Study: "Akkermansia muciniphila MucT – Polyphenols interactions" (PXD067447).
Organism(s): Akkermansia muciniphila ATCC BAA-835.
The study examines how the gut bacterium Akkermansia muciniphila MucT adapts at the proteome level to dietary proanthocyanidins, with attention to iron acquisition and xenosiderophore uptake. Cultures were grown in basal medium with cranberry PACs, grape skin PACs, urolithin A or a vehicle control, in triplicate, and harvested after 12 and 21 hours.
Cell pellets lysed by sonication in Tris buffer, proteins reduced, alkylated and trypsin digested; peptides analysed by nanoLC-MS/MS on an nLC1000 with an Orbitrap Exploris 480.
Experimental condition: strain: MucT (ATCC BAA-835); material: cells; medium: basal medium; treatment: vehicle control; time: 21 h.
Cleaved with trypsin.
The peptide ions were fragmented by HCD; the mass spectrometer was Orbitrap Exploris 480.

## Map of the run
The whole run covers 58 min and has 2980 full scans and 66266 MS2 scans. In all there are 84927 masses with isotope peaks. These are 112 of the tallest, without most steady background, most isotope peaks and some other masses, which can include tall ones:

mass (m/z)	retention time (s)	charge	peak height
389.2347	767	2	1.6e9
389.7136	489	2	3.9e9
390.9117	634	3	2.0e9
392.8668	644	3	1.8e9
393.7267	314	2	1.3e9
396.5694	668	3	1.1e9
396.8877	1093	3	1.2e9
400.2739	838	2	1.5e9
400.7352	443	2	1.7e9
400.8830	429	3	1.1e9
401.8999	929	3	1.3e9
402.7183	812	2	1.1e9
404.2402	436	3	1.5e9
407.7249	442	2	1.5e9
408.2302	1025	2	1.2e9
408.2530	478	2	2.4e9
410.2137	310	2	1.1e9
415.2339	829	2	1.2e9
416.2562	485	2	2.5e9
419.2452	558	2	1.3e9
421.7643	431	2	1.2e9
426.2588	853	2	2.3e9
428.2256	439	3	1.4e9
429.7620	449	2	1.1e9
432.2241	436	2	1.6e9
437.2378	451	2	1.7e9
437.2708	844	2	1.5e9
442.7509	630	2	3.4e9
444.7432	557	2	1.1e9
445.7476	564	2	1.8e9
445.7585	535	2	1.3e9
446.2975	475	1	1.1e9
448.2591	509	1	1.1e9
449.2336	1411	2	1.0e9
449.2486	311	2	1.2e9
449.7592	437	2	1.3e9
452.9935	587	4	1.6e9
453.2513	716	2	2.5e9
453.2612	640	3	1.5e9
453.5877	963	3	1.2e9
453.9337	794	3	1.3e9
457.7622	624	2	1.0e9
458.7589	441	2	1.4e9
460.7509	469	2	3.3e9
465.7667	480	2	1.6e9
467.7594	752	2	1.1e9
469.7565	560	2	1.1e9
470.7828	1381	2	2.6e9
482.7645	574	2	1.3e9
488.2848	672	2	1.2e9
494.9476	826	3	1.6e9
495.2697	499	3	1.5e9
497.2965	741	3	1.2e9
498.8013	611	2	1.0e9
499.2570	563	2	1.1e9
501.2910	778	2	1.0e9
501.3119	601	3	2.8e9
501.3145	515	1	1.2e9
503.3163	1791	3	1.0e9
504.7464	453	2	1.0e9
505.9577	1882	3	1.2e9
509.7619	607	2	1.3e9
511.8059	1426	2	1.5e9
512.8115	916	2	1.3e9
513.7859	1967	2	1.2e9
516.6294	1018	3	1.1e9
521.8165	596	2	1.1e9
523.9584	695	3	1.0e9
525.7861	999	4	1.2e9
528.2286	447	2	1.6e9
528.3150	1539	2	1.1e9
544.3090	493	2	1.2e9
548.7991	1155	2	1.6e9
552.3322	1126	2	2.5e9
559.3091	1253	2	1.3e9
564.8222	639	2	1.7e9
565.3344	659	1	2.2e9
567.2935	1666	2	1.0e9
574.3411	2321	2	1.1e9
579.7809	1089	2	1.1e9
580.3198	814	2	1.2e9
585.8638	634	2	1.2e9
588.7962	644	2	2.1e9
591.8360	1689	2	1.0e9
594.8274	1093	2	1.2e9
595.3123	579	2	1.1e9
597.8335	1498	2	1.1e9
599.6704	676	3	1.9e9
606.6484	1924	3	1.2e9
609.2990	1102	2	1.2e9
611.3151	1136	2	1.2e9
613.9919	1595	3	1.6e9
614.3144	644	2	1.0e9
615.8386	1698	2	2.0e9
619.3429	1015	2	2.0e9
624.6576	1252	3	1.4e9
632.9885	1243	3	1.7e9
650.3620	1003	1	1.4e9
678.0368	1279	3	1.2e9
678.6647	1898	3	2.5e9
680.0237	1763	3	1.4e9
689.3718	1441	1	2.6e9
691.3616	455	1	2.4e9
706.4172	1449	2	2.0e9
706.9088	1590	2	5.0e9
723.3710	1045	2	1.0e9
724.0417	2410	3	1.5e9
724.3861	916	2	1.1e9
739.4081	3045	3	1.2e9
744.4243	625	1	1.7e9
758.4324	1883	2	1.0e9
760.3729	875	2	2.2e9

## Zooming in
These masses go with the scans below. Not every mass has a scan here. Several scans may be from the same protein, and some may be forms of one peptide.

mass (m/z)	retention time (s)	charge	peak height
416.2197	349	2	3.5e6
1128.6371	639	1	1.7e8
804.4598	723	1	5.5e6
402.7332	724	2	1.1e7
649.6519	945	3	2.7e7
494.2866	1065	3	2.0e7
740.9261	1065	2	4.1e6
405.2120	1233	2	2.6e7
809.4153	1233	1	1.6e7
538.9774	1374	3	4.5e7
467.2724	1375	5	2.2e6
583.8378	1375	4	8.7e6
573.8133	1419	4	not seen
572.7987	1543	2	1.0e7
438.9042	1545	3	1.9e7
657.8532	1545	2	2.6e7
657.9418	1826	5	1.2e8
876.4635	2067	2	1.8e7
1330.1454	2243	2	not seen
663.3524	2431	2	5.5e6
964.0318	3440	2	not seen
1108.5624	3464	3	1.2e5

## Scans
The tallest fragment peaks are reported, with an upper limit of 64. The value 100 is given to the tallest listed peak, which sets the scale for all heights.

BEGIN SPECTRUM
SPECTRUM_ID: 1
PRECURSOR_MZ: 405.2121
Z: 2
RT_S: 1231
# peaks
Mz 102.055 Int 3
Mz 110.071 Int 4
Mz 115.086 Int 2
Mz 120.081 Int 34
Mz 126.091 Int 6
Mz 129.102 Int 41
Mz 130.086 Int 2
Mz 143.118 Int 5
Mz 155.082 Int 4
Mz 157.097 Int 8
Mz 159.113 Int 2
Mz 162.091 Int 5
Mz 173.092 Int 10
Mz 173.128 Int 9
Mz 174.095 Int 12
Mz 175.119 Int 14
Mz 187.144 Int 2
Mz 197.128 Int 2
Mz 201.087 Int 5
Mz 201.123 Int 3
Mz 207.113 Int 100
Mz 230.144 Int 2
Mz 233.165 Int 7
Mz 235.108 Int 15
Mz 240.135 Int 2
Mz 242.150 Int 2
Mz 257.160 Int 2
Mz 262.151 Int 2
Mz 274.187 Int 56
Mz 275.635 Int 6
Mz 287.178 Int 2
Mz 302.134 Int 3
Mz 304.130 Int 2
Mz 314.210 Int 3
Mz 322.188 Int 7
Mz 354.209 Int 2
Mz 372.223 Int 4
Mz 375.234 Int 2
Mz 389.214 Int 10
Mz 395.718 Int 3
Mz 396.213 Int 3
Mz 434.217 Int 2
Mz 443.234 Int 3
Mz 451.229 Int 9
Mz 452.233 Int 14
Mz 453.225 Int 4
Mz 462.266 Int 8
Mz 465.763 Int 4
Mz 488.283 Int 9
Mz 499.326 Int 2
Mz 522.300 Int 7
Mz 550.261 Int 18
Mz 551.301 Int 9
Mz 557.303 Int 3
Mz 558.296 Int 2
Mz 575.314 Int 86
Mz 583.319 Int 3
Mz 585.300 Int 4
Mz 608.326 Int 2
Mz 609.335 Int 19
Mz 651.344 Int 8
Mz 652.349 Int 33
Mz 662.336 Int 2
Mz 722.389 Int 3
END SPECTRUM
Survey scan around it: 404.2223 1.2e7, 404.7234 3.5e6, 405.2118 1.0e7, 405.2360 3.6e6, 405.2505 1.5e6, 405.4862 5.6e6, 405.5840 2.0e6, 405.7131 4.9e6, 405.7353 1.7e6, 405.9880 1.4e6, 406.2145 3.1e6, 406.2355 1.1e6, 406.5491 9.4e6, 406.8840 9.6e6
First choice: AEFSLSR
Posterior probability: 90%
Next best: n/a
Protein: Peptidase M23 (Amuc_0465, B2UNJ1)
What each peak is: 102.06 -> imm(E); 120.08 -> imm(F); 173.09 -> a2; 175.12 -> y1; 201.09 -> b2; 262.15 -> y2; 375.23 -> y3; 462.27 -> y4; 609.34 -> y5

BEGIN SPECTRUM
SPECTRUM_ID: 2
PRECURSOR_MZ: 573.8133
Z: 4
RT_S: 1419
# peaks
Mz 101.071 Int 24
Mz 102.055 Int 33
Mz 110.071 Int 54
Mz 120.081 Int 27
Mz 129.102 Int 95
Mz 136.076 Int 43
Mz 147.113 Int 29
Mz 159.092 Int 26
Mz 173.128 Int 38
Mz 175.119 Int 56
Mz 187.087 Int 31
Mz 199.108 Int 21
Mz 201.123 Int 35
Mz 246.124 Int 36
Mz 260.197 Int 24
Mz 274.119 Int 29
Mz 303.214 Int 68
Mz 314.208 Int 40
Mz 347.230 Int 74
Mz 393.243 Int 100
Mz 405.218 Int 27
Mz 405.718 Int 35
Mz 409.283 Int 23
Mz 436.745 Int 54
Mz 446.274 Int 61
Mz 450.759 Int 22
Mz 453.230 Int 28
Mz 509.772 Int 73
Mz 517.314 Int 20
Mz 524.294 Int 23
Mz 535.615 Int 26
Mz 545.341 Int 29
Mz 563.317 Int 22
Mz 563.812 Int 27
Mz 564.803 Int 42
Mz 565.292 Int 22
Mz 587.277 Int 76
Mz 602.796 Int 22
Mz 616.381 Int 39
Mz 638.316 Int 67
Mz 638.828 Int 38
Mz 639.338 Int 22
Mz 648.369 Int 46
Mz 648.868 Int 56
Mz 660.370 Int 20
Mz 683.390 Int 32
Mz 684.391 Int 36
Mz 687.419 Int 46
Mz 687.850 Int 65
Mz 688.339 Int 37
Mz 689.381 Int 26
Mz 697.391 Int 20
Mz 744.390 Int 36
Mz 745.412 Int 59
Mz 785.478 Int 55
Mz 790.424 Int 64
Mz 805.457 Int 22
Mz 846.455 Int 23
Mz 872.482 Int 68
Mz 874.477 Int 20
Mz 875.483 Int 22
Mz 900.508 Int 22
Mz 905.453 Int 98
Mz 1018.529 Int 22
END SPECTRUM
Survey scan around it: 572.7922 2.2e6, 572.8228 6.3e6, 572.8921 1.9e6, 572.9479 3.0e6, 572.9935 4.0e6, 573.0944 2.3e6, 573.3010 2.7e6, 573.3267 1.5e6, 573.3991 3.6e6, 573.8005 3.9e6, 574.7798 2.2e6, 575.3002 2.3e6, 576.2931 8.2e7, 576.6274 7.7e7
First choice: unknown

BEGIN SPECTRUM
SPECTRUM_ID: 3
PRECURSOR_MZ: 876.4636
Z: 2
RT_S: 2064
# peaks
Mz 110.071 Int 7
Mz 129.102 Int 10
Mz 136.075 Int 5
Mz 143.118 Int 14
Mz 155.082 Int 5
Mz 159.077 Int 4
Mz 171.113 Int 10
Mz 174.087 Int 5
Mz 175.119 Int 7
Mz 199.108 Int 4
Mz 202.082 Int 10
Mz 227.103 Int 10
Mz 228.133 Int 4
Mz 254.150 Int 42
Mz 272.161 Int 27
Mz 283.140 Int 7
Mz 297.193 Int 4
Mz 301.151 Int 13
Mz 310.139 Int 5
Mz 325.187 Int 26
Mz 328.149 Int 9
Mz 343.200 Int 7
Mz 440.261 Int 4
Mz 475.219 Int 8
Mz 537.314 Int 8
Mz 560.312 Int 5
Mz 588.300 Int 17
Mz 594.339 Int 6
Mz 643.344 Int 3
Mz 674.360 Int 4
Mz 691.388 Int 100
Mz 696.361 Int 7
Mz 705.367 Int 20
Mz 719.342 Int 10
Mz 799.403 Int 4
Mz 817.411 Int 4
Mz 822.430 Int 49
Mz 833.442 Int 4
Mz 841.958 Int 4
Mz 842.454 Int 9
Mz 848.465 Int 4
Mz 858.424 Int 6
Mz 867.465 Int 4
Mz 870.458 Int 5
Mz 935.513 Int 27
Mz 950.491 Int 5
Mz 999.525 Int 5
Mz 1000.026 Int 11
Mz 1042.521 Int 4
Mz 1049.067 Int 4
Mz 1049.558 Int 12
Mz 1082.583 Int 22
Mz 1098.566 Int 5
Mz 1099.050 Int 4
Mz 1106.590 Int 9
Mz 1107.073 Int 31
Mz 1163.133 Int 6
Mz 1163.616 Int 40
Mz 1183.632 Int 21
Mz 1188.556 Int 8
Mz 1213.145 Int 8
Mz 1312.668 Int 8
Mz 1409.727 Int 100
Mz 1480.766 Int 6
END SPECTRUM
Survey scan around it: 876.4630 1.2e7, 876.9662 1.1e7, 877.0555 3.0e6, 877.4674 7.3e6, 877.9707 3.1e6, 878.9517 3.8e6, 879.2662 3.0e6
First choice: GITAPETFIMPGPPPAR
Posterior probability: 99%
Next best: n/a
Protein: Lipolytic protein G-D-S-L family (Amuc_1022, B2UQW3)
What each peak is: 143.12 -> a2; 155.08 -> internal PG; 171.11 -> b2; 175.12 -> y1; 199.11 -> internal PE-CO; 227.10 -> internal PE; 254.15 -> b3-H2O; 272.16 -> b3; 310.14 -> internal PET-H2O; 325.19 -> b4-H2O; 328.15 -> internal PET; 343.20 -> b4; 440.26 -> y4; 475.22 -> internal PETF; 537.31 -> y5; 588.30 -> internal PETFI; 594.34 -> y6; 674.36 -> y7-NH3; 691.39 -> y7; 696.36 -> y13-H2O^2; 705.37 -> y13^2; 719.34 -> internal PETFIM; 799.40 -> b8-H2O; 817.41 -> b8; 822.43 -> y8; 867.47 -> p-H2O^2; 935.51 -> y9; 1082.58 -> y10; 1183.63 -> y11; 1312.67 -> b13; 1409.73 -> b14; 1480.77 -> y14

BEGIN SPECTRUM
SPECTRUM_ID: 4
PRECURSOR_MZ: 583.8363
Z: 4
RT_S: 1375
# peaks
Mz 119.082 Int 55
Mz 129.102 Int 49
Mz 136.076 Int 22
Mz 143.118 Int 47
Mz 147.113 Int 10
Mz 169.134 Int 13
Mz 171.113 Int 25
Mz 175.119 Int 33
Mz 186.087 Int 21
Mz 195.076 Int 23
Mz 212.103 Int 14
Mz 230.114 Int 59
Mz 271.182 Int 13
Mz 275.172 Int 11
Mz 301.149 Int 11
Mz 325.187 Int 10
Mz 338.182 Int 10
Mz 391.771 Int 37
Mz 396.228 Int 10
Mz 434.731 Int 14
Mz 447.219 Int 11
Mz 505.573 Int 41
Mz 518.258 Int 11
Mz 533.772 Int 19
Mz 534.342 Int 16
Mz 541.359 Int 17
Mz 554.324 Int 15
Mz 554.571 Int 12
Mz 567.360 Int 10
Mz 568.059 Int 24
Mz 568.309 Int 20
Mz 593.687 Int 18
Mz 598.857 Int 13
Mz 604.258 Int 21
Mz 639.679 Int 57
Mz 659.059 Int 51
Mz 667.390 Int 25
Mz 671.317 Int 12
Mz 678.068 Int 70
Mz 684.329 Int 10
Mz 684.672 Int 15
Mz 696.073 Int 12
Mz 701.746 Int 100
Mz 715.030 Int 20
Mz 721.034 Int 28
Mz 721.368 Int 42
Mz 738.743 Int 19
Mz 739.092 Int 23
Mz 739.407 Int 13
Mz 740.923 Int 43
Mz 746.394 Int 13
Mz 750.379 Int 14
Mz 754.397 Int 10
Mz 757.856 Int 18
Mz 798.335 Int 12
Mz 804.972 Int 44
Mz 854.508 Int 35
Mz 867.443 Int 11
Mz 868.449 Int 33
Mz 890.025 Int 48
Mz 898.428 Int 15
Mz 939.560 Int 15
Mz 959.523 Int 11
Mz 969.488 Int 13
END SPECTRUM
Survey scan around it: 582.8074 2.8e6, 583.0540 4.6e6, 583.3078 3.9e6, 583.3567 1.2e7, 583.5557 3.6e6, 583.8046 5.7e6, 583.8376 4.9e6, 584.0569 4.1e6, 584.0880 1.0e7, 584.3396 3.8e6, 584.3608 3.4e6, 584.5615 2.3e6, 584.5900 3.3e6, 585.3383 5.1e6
First choice: TQAGPVAVKFHEGIDIKPLRR
Posterior probability: 99%
Next best: n/a
Protein: Peptidase M23 (Amuc_0465, B2UNJ1)
What each peak is: 143.12 -> internal VA-CO; 171.11 -> internal VA; 175.12 -> y1; 212.10 -> b2-H2O; 230.11 -> b2; 271.18 -> y4^2; 301.15 -> b3; 325.19 -> internal AGPV; 391.77 -> y6^2; 534.34 -> y9^2; 541.36 -> y4; 593.69 -> y15^3; 598.86 -> y10^2; 659.06 -> y17^3; 667.39 -> y11^2; 678.07 -> y18^3; 701.75 -> y19^3; 740.92 -> y12^2; 804.97 -> y13^2; 854.51 -> y14^2; 890.03 -> y15^2; 939.56 -> y16^2

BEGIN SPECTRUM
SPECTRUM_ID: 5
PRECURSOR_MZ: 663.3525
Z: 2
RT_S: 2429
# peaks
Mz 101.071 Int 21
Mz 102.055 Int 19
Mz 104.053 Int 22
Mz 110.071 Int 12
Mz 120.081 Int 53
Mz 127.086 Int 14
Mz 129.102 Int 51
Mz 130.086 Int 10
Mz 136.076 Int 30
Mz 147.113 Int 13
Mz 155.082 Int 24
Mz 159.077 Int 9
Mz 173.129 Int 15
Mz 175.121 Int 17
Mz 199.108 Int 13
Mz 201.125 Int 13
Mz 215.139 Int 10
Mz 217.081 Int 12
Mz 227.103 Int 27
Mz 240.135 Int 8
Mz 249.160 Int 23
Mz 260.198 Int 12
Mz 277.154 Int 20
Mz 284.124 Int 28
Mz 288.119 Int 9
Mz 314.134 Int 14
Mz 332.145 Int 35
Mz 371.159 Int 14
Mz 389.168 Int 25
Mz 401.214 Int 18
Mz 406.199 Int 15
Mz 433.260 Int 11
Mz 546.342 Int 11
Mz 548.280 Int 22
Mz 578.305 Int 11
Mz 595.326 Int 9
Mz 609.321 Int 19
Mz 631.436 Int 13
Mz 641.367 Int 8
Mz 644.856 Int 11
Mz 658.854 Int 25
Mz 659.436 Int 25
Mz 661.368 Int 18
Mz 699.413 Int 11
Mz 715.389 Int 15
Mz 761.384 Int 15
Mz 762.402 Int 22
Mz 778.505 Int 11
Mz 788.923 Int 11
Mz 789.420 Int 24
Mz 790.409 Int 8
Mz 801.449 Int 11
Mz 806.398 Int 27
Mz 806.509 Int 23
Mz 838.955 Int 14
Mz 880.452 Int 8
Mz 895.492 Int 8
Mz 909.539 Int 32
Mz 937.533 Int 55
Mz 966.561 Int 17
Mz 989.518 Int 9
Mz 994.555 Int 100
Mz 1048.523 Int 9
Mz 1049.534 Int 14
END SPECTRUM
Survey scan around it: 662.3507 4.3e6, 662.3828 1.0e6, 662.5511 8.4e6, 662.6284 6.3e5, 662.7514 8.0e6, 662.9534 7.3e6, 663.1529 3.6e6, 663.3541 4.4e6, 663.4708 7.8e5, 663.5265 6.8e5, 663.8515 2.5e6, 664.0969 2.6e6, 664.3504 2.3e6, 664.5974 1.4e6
First choice: YIRLIFMGPES
Posterior probability: 99%
Next best: n/a
Protein: Peptidase M23 (Amuc_0465, B2UNJ1)
What each peak is: 102.06 -> imm(E); 104.05 -> imm(M); 120.08 -> imm(F); 136.08 -> imm(Y); 217.08 -> y2-H2O; 249.16 -> a2; 277.15 -> b2; 284.12 -> internal GPE; 314.13 -> y3-H2O; 332.15 -> y3; 371.16 -> y4-H2O; 389.17 -> y4; 433.26 -> b3; 546.34 -> b4; 659.44 -> b5; 909.54 -> a7; 937.53 -> b7; 966.56 -> a8; 994.56 -> b8; 1049.53 -> y9

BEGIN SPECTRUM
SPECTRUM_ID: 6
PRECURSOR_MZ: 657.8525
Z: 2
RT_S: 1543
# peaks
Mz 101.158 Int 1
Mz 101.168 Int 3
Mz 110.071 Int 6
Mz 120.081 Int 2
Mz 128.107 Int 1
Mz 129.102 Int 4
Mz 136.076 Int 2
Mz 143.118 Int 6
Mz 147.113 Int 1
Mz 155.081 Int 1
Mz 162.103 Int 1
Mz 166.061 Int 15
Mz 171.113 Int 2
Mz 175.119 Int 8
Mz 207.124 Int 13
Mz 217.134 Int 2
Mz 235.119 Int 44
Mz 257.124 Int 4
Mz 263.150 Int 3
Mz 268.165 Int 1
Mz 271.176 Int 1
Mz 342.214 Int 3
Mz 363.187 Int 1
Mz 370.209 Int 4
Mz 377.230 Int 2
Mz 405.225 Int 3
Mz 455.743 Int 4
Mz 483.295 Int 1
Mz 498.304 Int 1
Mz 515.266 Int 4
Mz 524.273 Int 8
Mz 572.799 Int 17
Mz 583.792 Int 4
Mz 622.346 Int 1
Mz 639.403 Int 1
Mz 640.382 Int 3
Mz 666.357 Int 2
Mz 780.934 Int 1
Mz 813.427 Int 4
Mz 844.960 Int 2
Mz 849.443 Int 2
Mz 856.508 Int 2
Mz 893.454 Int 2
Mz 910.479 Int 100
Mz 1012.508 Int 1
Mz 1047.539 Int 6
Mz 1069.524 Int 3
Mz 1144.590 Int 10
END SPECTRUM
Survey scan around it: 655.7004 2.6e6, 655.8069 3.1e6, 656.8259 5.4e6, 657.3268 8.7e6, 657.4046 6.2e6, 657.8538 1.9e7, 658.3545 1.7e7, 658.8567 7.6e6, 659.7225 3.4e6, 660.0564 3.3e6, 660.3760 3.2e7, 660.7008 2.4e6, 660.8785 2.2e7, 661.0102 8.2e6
First choice: AVPHPFSQLYR
Posterior probability: 99%
Next best: n/a
Protein: Peptidase M23 (Amuc_0465, B2UNJ1)
What each peak is: 110.07 -> imm(H); 120.08 -> imm(F); 136.08 -> imm(Y); 143.12 -> a2; 171.11 -> b2; 175.12 -> y1; 207.12 -> internal PH-CO; 235.12 -> internal PH; 268.17 -> b3; 377.23 -> a4; 405.23 -> b4; 455.74 -> y7^2; 515.27 -> y8-H2O^2; 524.27 -> y8^2; 572.80 -> y9^2; 666.36 -> y5; 813.43 -> y6; 893.45 -> y7-NH3; 910.48 -> y7; 1047.54 -> y8; 1144.59 -> y9

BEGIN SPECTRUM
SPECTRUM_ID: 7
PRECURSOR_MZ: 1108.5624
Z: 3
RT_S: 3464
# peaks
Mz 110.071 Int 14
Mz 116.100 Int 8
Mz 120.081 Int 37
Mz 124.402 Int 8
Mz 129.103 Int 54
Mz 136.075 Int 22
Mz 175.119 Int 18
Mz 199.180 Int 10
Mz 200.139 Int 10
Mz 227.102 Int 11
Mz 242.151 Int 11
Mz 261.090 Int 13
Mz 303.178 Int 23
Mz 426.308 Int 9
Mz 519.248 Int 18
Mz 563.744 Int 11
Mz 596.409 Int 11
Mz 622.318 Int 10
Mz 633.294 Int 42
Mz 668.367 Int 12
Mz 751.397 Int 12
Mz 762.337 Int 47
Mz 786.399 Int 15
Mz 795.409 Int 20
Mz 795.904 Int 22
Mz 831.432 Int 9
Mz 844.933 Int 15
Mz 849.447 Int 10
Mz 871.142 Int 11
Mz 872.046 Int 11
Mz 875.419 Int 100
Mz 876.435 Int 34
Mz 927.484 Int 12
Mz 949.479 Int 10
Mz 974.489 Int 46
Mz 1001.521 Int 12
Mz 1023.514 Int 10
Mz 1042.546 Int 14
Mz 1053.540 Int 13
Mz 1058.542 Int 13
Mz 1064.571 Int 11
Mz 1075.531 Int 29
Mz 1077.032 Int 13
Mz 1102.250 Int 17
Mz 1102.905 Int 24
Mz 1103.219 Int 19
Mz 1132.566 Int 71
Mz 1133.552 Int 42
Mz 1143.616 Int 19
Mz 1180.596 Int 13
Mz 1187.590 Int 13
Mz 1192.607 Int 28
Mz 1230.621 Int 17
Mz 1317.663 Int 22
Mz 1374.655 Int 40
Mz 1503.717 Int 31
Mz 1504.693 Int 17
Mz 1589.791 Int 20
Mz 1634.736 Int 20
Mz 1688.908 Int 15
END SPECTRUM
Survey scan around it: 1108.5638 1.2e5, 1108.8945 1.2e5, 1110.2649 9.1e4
First choice: unknown
Part of the spectrum fits: AKILGIDLGTTNSCMAVMEGGQGTVLENSEGAR (3+, m/z 1108.22): 175.12 -> y1; 200.14 -> b2; 303.18 -> y3; 426.31 -> b4; 519.25 -> y5; 596.41 -> b6; 633.29 -> y6; 762.34 -> y7; 875.42 -> y8; 974.49 -> y9; 1075.53 -> y10; 1132.57 -> y11; 1374.66 -> y14; 1634.74 -> y16

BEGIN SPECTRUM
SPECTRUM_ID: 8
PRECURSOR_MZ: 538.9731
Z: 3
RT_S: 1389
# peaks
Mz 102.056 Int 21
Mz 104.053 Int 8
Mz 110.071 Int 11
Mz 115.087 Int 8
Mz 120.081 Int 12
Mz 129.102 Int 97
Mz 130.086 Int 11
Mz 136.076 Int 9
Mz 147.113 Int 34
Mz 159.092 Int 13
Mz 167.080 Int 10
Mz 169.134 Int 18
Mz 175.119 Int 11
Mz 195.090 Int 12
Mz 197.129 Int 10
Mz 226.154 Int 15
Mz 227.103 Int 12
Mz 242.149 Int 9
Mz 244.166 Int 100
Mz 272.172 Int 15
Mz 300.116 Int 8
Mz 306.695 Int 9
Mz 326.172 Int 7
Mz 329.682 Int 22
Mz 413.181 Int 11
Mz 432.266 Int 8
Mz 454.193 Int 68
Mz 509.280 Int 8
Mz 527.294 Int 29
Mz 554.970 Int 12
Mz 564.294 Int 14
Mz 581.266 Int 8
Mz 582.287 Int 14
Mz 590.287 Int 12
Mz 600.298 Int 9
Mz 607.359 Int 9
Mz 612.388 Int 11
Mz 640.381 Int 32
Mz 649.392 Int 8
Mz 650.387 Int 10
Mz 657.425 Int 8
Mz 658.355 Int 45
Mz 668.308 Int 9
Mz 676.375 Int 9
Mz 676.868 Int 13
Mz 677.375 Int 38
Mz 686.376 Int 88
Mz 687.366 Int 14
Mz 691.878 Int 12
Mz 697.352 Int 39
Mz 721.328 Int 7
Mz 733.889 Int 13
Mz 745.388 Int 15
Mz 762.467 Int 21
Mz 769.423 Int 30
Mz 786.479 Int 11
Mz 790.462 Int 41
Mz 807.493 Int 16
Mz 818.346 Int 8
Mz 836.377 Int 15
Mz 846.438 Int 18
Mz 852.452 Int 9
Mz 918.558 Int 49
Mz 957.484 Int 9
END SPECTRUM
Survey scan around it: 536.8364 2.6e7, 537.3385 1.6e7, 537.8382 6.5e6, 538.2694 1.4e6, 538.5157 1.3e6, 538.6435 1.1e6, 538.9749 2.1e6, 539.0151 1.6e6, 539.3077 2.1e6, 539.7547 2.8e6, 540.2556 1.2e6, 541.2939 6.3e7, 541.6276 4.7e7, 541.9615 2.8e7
First choice: RYPFLLKPGPSDPK
Posterior probability: 99%
Next best: n/a
Protein: Peptidase M23 (Amuc_0465, B2UNJ1)
What each peak is: 120.08 -> imm(F); 129.10 -> y1-H2O; 130.09 -> y1-NH3; 136.08 -> imm(Y); 147.11 -> y1; 226.15 -> y2-H2O; 244.17 -> y2; 454.19 -> internal PGPSD; 564.29 -> b4; 582.29 -> y6-H2O; 600.30 -> y6; 677.38 -> b5; 686.38 -> b12^2; 697.35 -> y7; 762.47 -> a6; 790.46 -> b6; 918.56 -> b7
Probably mixed in: ATRPTLETSPEWVK (3+, m/z 538.95): 527.29 -> b5; 640.38 -> b6; 658.36 -> y5; 745.39 -> y6; 769.42 -> b7; 846.44 -> y7

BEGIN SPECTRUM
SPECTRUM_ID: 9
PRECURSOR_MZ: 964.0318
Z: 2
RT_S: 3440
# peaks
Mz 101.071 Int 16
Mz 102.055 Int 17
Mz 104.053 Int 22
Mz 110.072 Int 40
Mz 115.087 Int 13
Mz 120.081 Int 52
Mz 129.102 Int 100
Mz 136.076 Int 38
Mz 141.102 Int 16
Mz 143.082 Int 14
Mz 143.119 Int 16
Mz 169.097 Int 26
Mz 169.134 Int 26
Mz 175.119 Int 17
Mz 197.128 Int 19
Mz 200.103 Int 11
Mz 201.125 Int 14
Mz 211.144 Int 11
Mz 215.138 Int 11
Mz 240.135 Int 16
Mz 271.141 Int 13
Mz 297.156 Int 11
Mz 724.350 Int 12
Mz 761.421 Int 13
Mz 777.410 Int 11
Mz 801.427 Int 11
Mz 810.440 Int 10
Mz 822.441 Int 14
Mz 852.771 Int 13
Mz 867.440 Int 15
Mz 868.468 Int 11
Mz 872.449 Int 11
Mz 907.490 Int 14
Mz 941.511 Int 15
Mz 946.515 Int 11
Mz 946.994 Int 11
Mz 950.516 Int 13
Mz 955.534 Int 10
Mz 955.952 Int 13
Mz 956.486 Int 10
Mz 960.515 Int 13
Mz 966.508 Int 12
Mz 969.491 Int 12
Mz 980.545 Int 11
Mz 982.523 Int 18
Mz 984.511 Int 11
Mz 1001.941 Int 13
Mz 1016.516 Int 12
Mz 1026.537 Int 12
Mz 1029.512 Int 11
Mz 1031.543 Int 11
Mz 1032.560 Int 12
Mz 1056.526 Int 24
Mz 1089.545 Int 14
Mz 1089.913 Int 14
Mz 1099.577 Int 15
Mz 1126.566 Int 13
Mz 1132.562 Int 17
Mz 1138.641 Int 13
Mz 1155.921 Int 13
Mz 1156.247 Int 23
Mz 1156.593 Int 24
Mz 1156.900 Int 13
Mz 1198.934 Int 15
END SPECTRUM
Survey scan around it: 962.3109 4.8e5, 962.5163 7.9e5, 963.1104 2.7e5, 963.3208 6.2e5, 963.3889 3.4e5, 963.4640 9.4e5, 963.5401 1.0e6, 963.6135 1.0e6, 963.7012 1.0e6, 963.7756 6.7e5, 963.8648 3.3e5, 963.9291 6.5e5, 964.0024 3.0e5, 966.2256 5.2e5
First choice: none found

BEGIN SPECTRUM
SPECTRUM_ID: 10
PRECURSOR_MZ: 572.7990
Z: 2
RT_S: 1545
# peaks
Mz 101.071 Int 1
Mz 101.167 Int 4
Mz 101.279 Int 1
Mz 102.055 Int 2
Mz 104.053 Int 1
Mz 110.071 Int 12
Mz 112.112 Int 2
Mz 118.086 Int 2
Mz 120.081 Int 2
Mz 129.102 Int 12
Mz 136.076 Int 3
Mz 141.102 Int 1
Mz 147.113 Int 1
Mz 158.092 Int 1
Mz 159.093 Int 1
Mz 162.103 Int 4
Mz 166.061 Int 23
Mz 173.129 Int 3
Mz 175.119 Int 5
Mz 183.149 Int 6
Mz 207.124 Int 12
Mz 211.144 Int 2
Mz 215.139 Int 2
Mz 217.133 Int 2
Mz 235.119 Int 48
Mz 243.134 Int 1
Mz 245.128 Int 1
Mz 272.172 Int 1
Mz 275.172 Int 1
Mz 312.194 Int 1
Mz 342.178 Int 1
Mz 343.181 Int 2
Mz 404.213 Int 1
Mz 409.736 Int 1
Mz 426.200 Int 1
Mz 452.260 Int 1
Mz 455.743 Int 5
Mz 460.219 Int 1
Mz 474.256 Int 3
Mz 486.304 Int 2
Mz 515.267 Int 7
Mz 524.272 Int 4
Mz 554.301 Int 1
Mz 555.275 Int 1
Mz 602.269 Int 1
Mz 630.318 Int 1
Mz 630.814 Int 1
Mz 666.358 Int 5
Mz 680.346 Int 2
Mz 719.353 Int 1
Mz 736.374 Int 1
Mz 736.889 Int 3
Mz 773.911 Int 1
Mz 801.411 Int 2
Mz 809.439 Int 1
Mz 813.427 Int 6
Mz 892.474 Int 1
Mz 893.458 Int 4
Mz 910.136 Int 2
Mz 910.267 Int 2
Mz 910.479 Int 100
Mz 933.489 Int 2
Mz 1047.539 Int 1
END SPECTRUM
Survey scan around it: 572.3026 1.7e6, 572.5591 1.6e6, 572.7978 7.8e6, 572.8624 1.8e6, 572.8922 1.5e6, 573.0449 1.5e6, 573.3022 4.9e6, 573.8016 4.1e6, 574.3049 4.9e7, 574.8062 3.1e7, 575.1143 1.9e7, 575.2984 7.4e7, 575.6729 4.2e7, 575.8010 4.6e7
Relative to scan 6, the neutral mass is about 170.11 Da lighter. Recurring here: that scan's y1, y5, y6, y7, y7^2, y8 and y8^2. Moved by the same mass: scan 6's b4 to 235.12 (b2 here).
First choice: PHPFSQLYR
Posterior probability: 99%
Next best: n/a
Protein: Peptidase M23 (Amuc_0465, B2UNJ1)
What each peak is: 101.07 -> imm(Q); 110.07 -> imm(H); 120.08 -> imm(F); 136.08 -> imm(Y); 158.09 -> y1-NH3; 175.12 -> y1; 207.12 -> a2; 217.13 -> internal PF-CO; 235.12 -> b2; 245.13 -> internal PF; 404.21 -> b7^2; 455.74 -> y7^2; 460.22 -> internal PFSQ; 515.27 -> y8-H2O^2; 524.27 -> y8^2; 666.36 -> y5; 813.43 -> y6; 892.47 -> y7-H2O; 893.46 -> y7-NH3; 910.48 -> y7; 1047.54 -> y8

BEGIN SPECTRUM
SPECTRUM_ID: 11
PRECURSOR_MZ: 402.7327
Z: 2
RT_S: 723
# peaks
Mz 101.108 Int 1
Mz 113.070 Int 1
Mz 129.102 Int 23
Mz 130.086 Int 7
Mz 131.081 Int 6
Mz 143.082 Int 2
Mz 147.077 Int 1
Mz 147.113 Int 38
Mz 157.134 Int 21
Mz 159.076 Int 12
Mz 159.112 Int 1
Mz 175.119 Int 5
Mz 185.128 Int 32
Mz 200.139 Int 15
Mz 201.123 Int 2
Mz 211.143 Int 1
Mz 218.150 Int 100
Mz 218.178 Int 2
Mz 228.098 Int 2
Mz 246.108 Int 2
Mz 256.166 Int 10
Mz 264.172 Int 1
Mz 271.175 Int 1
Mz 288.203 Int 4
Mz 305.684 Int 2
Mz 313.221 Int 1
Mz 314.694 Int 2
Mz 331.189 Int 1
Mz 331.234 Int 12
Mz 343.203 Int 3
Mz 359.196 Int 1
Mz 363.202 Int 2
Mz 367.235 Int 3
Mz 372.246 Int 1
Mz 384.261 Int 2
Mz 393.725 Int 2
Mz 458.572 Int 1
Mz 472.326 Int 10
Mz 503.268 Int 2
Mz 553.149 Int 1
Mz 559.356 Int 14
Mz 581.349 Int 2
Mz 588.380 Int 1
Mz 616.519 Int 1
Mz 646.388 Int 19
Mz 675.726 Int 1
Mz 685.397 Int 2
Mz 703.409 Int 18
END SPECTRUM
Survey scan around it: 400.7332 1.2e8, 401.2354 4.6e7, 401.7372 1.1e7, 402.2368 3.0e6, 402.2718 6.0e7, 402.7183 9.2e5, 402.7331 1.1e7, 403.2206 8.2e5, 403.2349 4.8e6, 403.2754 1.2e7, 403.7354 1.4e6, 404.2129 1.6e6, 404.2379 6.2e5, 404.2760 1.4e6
First choice: TGSSAILR
Posterior probability: 99%
Next best: n/a
Protein: Lipoprotein (Amuc_0360, B2UMZ3)
What each peak is: 131.08 -> a2; 159.08 -> b2; 175.12 -> y1; 228.10 -> b3-H2O; 246.11 -> b3; 271.18 -> y2-NH3; 288.20 -> y2; 314.69 -> y6-H2O^2; 343.20 -> y7-H2O^2; 384.26 -> y3-NH3; 393.73 -> p-H2O^2; 472.33 -> y4; 559.36 -> y5; 646.39 -> y6; 685.40 -> y7-H2O; 703.41 -> y7

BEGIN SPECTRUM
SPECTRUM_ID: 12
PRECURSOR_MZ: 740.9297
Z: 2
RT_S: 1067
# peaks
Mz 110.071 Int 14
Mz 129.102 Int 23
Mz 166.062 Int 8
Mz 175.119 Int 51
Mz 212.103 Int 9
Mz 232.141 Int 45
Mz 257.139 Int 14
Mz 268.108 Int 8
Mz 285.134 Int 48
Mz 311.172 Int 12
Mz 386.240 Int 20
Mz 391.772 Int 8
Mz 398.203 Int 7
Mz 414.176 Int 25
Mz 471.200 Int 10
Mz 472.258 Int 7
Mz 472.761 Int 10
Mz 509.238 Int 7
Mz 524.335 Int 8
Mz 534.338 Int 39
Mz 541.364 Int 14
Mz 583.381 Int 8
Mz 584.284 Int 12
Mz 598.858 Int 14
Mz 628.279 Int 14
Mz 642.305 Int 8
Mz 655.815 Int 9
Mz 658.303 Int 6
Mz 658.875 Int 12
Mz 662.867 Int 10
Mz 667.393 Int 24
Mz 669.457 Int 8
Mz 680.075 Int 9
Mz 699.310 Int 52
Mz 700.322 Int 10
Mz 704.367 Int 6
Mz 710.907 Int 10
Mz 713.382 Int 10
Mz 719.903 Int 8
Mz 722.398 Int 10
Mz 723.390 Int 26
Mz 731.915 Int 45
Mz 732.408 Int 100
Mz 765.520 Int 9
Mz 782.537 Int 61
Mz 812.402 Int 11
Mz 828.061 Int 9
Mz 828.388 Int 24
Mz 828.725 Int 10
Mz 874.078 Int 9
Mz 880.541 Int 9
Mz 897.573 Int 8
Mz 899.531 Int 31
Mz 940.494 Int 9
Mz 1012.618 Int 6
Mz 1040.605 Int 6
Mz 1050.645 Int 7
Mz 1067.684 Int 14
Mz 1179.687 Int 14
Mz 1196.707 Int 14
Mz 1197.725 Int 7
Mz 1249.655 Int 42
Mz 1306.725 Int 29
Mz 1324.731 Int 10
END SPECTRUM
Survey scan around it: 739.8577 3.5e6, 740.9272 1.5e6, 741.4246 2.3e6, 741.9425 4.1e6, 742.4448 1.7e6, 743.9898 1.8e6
Relative to scan 4, this peptide measures about 851.47 Da lighter. Recurring here: that scan's y1, y4, y6^2, y9^2, y10^2 and y11^2.
First choice: FHEGIDIKPLRR
Posterior probability: 90%
Next best: n/a
Protein: Peptidase M23 (Amuc_0465, B2UNJ1)
What each peak is: 110.07 -> imm(H); 175.12 -> y1; 257.14 -> a2; 285.13 -> b2; 391.77 -> y6^2; 414.18 -> b3; 471.20 -> b4; 524.34 -> y4-NH3; 534.34 -> y9^2; 541.36 -> y4; 584.28 -> b5; 598.86 -> y10^2; 658.88 -> y11-NH3^2; 667.39 -> y11^2; 669.46 -> y5; 699.31 -> b6; 731.92 -> p-H2O^2; 732.41 -> p-NH3^2; 765.52 -> y6-NH3; 782.54 -> y6; 812.40 -> b7; 880.54 -> y7-NH3; 897.57 -> y7; 940.49 -> b8; 1050.65 -> y9-NH3; 1067.68 -> y9; 1179.69 -> y10-NH3; 1196.71 -> y10; 1306.73 -> b11

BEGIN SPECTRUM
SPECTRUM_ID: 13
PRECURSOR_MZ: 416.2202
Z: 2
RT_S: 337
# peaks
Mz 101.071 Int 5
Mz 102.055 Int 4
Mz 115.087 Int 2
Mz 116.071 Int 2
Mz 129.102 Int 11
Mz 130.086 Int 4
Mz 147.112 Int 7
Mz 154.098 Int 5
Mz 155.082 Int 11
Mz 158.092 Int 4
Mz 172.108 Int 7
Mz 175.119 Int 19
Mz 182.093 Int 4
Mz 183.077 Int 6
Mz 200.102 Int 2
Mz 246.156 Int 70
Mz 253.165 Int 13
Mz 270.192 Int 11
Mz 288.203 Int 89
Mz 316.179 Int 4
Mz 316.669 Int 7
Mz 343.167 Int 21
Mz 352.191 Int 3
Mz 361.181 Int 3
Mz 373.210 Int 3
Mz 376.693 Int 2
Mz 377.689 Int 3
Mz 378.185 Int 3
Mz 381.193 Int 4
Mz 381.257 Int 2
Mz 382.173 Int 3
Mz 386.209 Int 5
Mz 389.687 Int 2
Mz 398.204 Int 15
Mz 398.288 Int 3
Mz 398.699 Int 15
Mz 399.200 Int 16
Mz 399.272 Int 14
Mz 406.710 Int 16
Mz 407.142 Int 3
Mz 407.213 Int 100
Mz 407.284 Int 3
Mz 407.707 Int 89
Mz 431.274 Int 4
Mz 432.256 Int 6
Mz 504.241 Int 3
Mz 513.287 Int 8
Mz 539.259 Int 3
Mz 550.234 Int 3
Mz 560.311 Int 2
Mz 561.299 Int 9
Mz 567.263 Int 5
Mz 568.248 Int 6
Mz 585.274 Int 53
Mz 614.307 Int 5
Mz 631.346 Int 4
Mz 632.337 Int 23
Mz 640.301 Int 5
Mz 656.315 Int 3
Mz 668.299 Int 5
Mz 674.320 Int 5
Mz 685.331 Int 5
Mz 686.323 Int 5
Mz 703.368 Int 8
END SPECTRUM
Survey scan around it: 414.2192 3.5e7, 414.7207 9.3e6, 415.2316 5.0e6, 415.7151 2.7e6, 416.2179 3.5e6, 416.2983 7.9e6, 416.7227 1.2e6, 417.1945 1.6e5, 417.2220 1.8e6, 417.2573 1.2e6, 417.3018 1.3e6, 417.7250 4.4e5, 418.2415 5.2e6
First choice: QAAEREK
Posterior probability: 95%
Next best: n/a
Protein: Lipolytic protein G-D-S-L family (Amuc_1022, B2UQW3)
What each peak is: 101.07 -> a1; 102.06 -> imm(E); 129.10 -> y1-H2O; 130.09 -> y1-NH3; 147.11 -> y1; 172.11 -> a2; 182.09 -> b2-H2O; 183.08 -> b2-NH3; 200.10 -> b2; 316.67 -> y5^2; 343.17 -> b6^2; 352.19 -> y6^2; 382.17 -> b4-H2O; 407.21 -> p-H2O^2; 407.71 -> p-NH3^2; 432.26 -> y3; 539.26 -> b5-NH3; 561.30 -> y4; 632.34 -> y5; 668.30 -> b6-NH3; 685.33 -> b6; 703.37 -> y6

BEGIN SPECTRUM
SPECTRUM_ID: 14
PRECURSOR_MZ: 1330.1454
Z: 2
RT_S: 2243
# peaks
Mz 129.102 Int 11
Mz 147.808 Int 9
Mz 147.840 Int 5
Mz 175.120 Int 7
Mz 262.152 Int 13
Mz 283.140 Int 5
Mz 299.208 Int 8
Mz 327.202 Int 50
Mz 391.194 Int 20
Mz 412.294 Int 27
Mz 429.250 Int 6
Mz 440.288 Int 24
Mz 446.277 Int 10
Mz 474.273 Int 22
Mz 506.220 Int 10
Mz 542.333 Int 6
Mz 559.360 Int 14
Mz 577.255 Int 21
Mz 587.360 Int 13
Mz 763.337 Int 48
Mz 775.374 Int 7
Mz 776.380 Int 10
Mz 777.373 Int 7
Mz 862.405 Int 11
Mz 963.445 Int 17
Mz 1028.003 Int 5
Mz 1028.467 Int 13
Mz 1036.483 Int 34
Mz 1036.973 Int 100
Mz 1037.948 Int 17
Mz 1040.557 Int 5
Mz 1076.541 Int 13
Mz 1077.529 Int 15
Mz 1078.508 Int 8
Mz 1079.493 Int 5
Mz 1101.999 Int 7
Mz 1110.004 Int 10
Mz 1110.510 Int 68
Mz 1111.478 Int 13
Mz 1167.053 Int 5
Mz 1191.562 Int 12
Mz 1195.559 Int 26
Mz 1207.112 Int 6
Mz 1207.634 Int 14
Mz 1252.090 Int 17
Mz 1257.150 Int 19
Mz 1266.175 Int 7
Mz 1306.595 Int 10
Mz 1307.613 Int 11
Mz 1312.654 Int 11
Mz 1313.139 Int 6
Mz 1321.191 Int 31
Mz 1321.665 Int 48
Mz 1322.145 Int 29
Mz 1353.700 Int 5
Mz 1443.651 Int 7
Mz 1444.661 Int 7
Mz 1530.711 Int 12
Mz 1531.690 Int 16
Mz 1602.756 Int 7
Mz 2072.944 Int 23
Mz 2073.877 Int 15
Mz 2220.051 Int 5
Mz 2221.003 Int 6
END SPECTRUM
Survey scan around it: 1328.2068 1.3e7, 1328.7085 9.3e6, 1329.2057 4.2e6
First choice: unassigned

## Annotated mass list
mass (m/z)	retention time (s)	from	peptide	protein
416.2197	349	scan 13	QAAEREK	Lipolytic protein G-D-S-L family (B2UQW3)
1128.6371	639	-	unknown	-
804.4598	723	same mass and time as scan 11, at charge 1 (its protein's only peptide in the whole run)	TGSSAILR	Lipoprotein (B2UMZ3) (rests on one peptide)
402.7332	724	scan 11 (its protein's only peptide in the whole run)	TGSSAILR	Lipoprotein (B2UMZ3) (rests on one peptide)
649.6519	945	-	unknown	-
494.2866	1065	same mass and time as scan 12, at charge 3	FHEGIDIKPLRR	Peptidase M23 (B2UNJ1)
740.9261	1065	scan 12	FHEGIDIKPLRR	Peptidase M23 (B2UNJ1)
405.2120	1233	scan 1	AEFSLSR	Peptidase M23 (B2UNJ1)
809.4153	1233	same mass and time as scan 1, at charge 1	AEFSLSR	Peptidase M23 (B2UNJ1)
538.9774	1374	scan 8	RYPFLLKPGPSDPK	Peptidase M23 (B2UNJ1)
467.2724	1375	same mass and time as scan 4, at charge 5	TQAGPVAVKFHEGIDIKPLRR	Peptidase M23 (B2UNJ1)
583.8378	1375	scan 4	TQAGPVAVKFHEGIDIKPLRR	Peptidase M23 (B2UNJ1)
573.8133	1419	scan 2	unknown	-
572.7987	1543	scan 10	PHPFSQLYR	Peptidase M23 (B2UNJ1)
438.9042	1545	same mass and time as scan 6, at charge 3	AVPHPFSQLYR	Peptidase M23 (B2UNJ1)
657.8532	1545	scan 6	AVPHPFSQLYR	Peptidase M23 (B2UNJ1)
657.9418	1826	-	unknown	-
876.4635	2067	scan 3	GITAPETFIMPGPPPAR	Lipolytic protein G-D-S-L family (B2UQW3)
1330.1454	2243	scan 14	unknown	-
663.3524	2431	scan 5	YIRLIFMGPES	Peptidase M23 (B2UNJ1)
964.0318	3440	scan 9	unknown	-
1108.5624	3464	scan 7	unknown	-

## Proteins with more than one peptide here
- Scans 1, 4, 5, 6, 8, 10 and 12: 7 peptides of Peptidase M23 (Amuc_0465, B2UNJ1). These scans cover residues 75-95, 232-238, 263-276, 306-316 and 337-347 of its 347 residues.
- Scans 3 and 13: 2 peptides of Lipolytic protein G-D-S-L family (Amuc_1022, B2UQW3). These scans cover residues 73-89 and 315-321 of its 321 residues.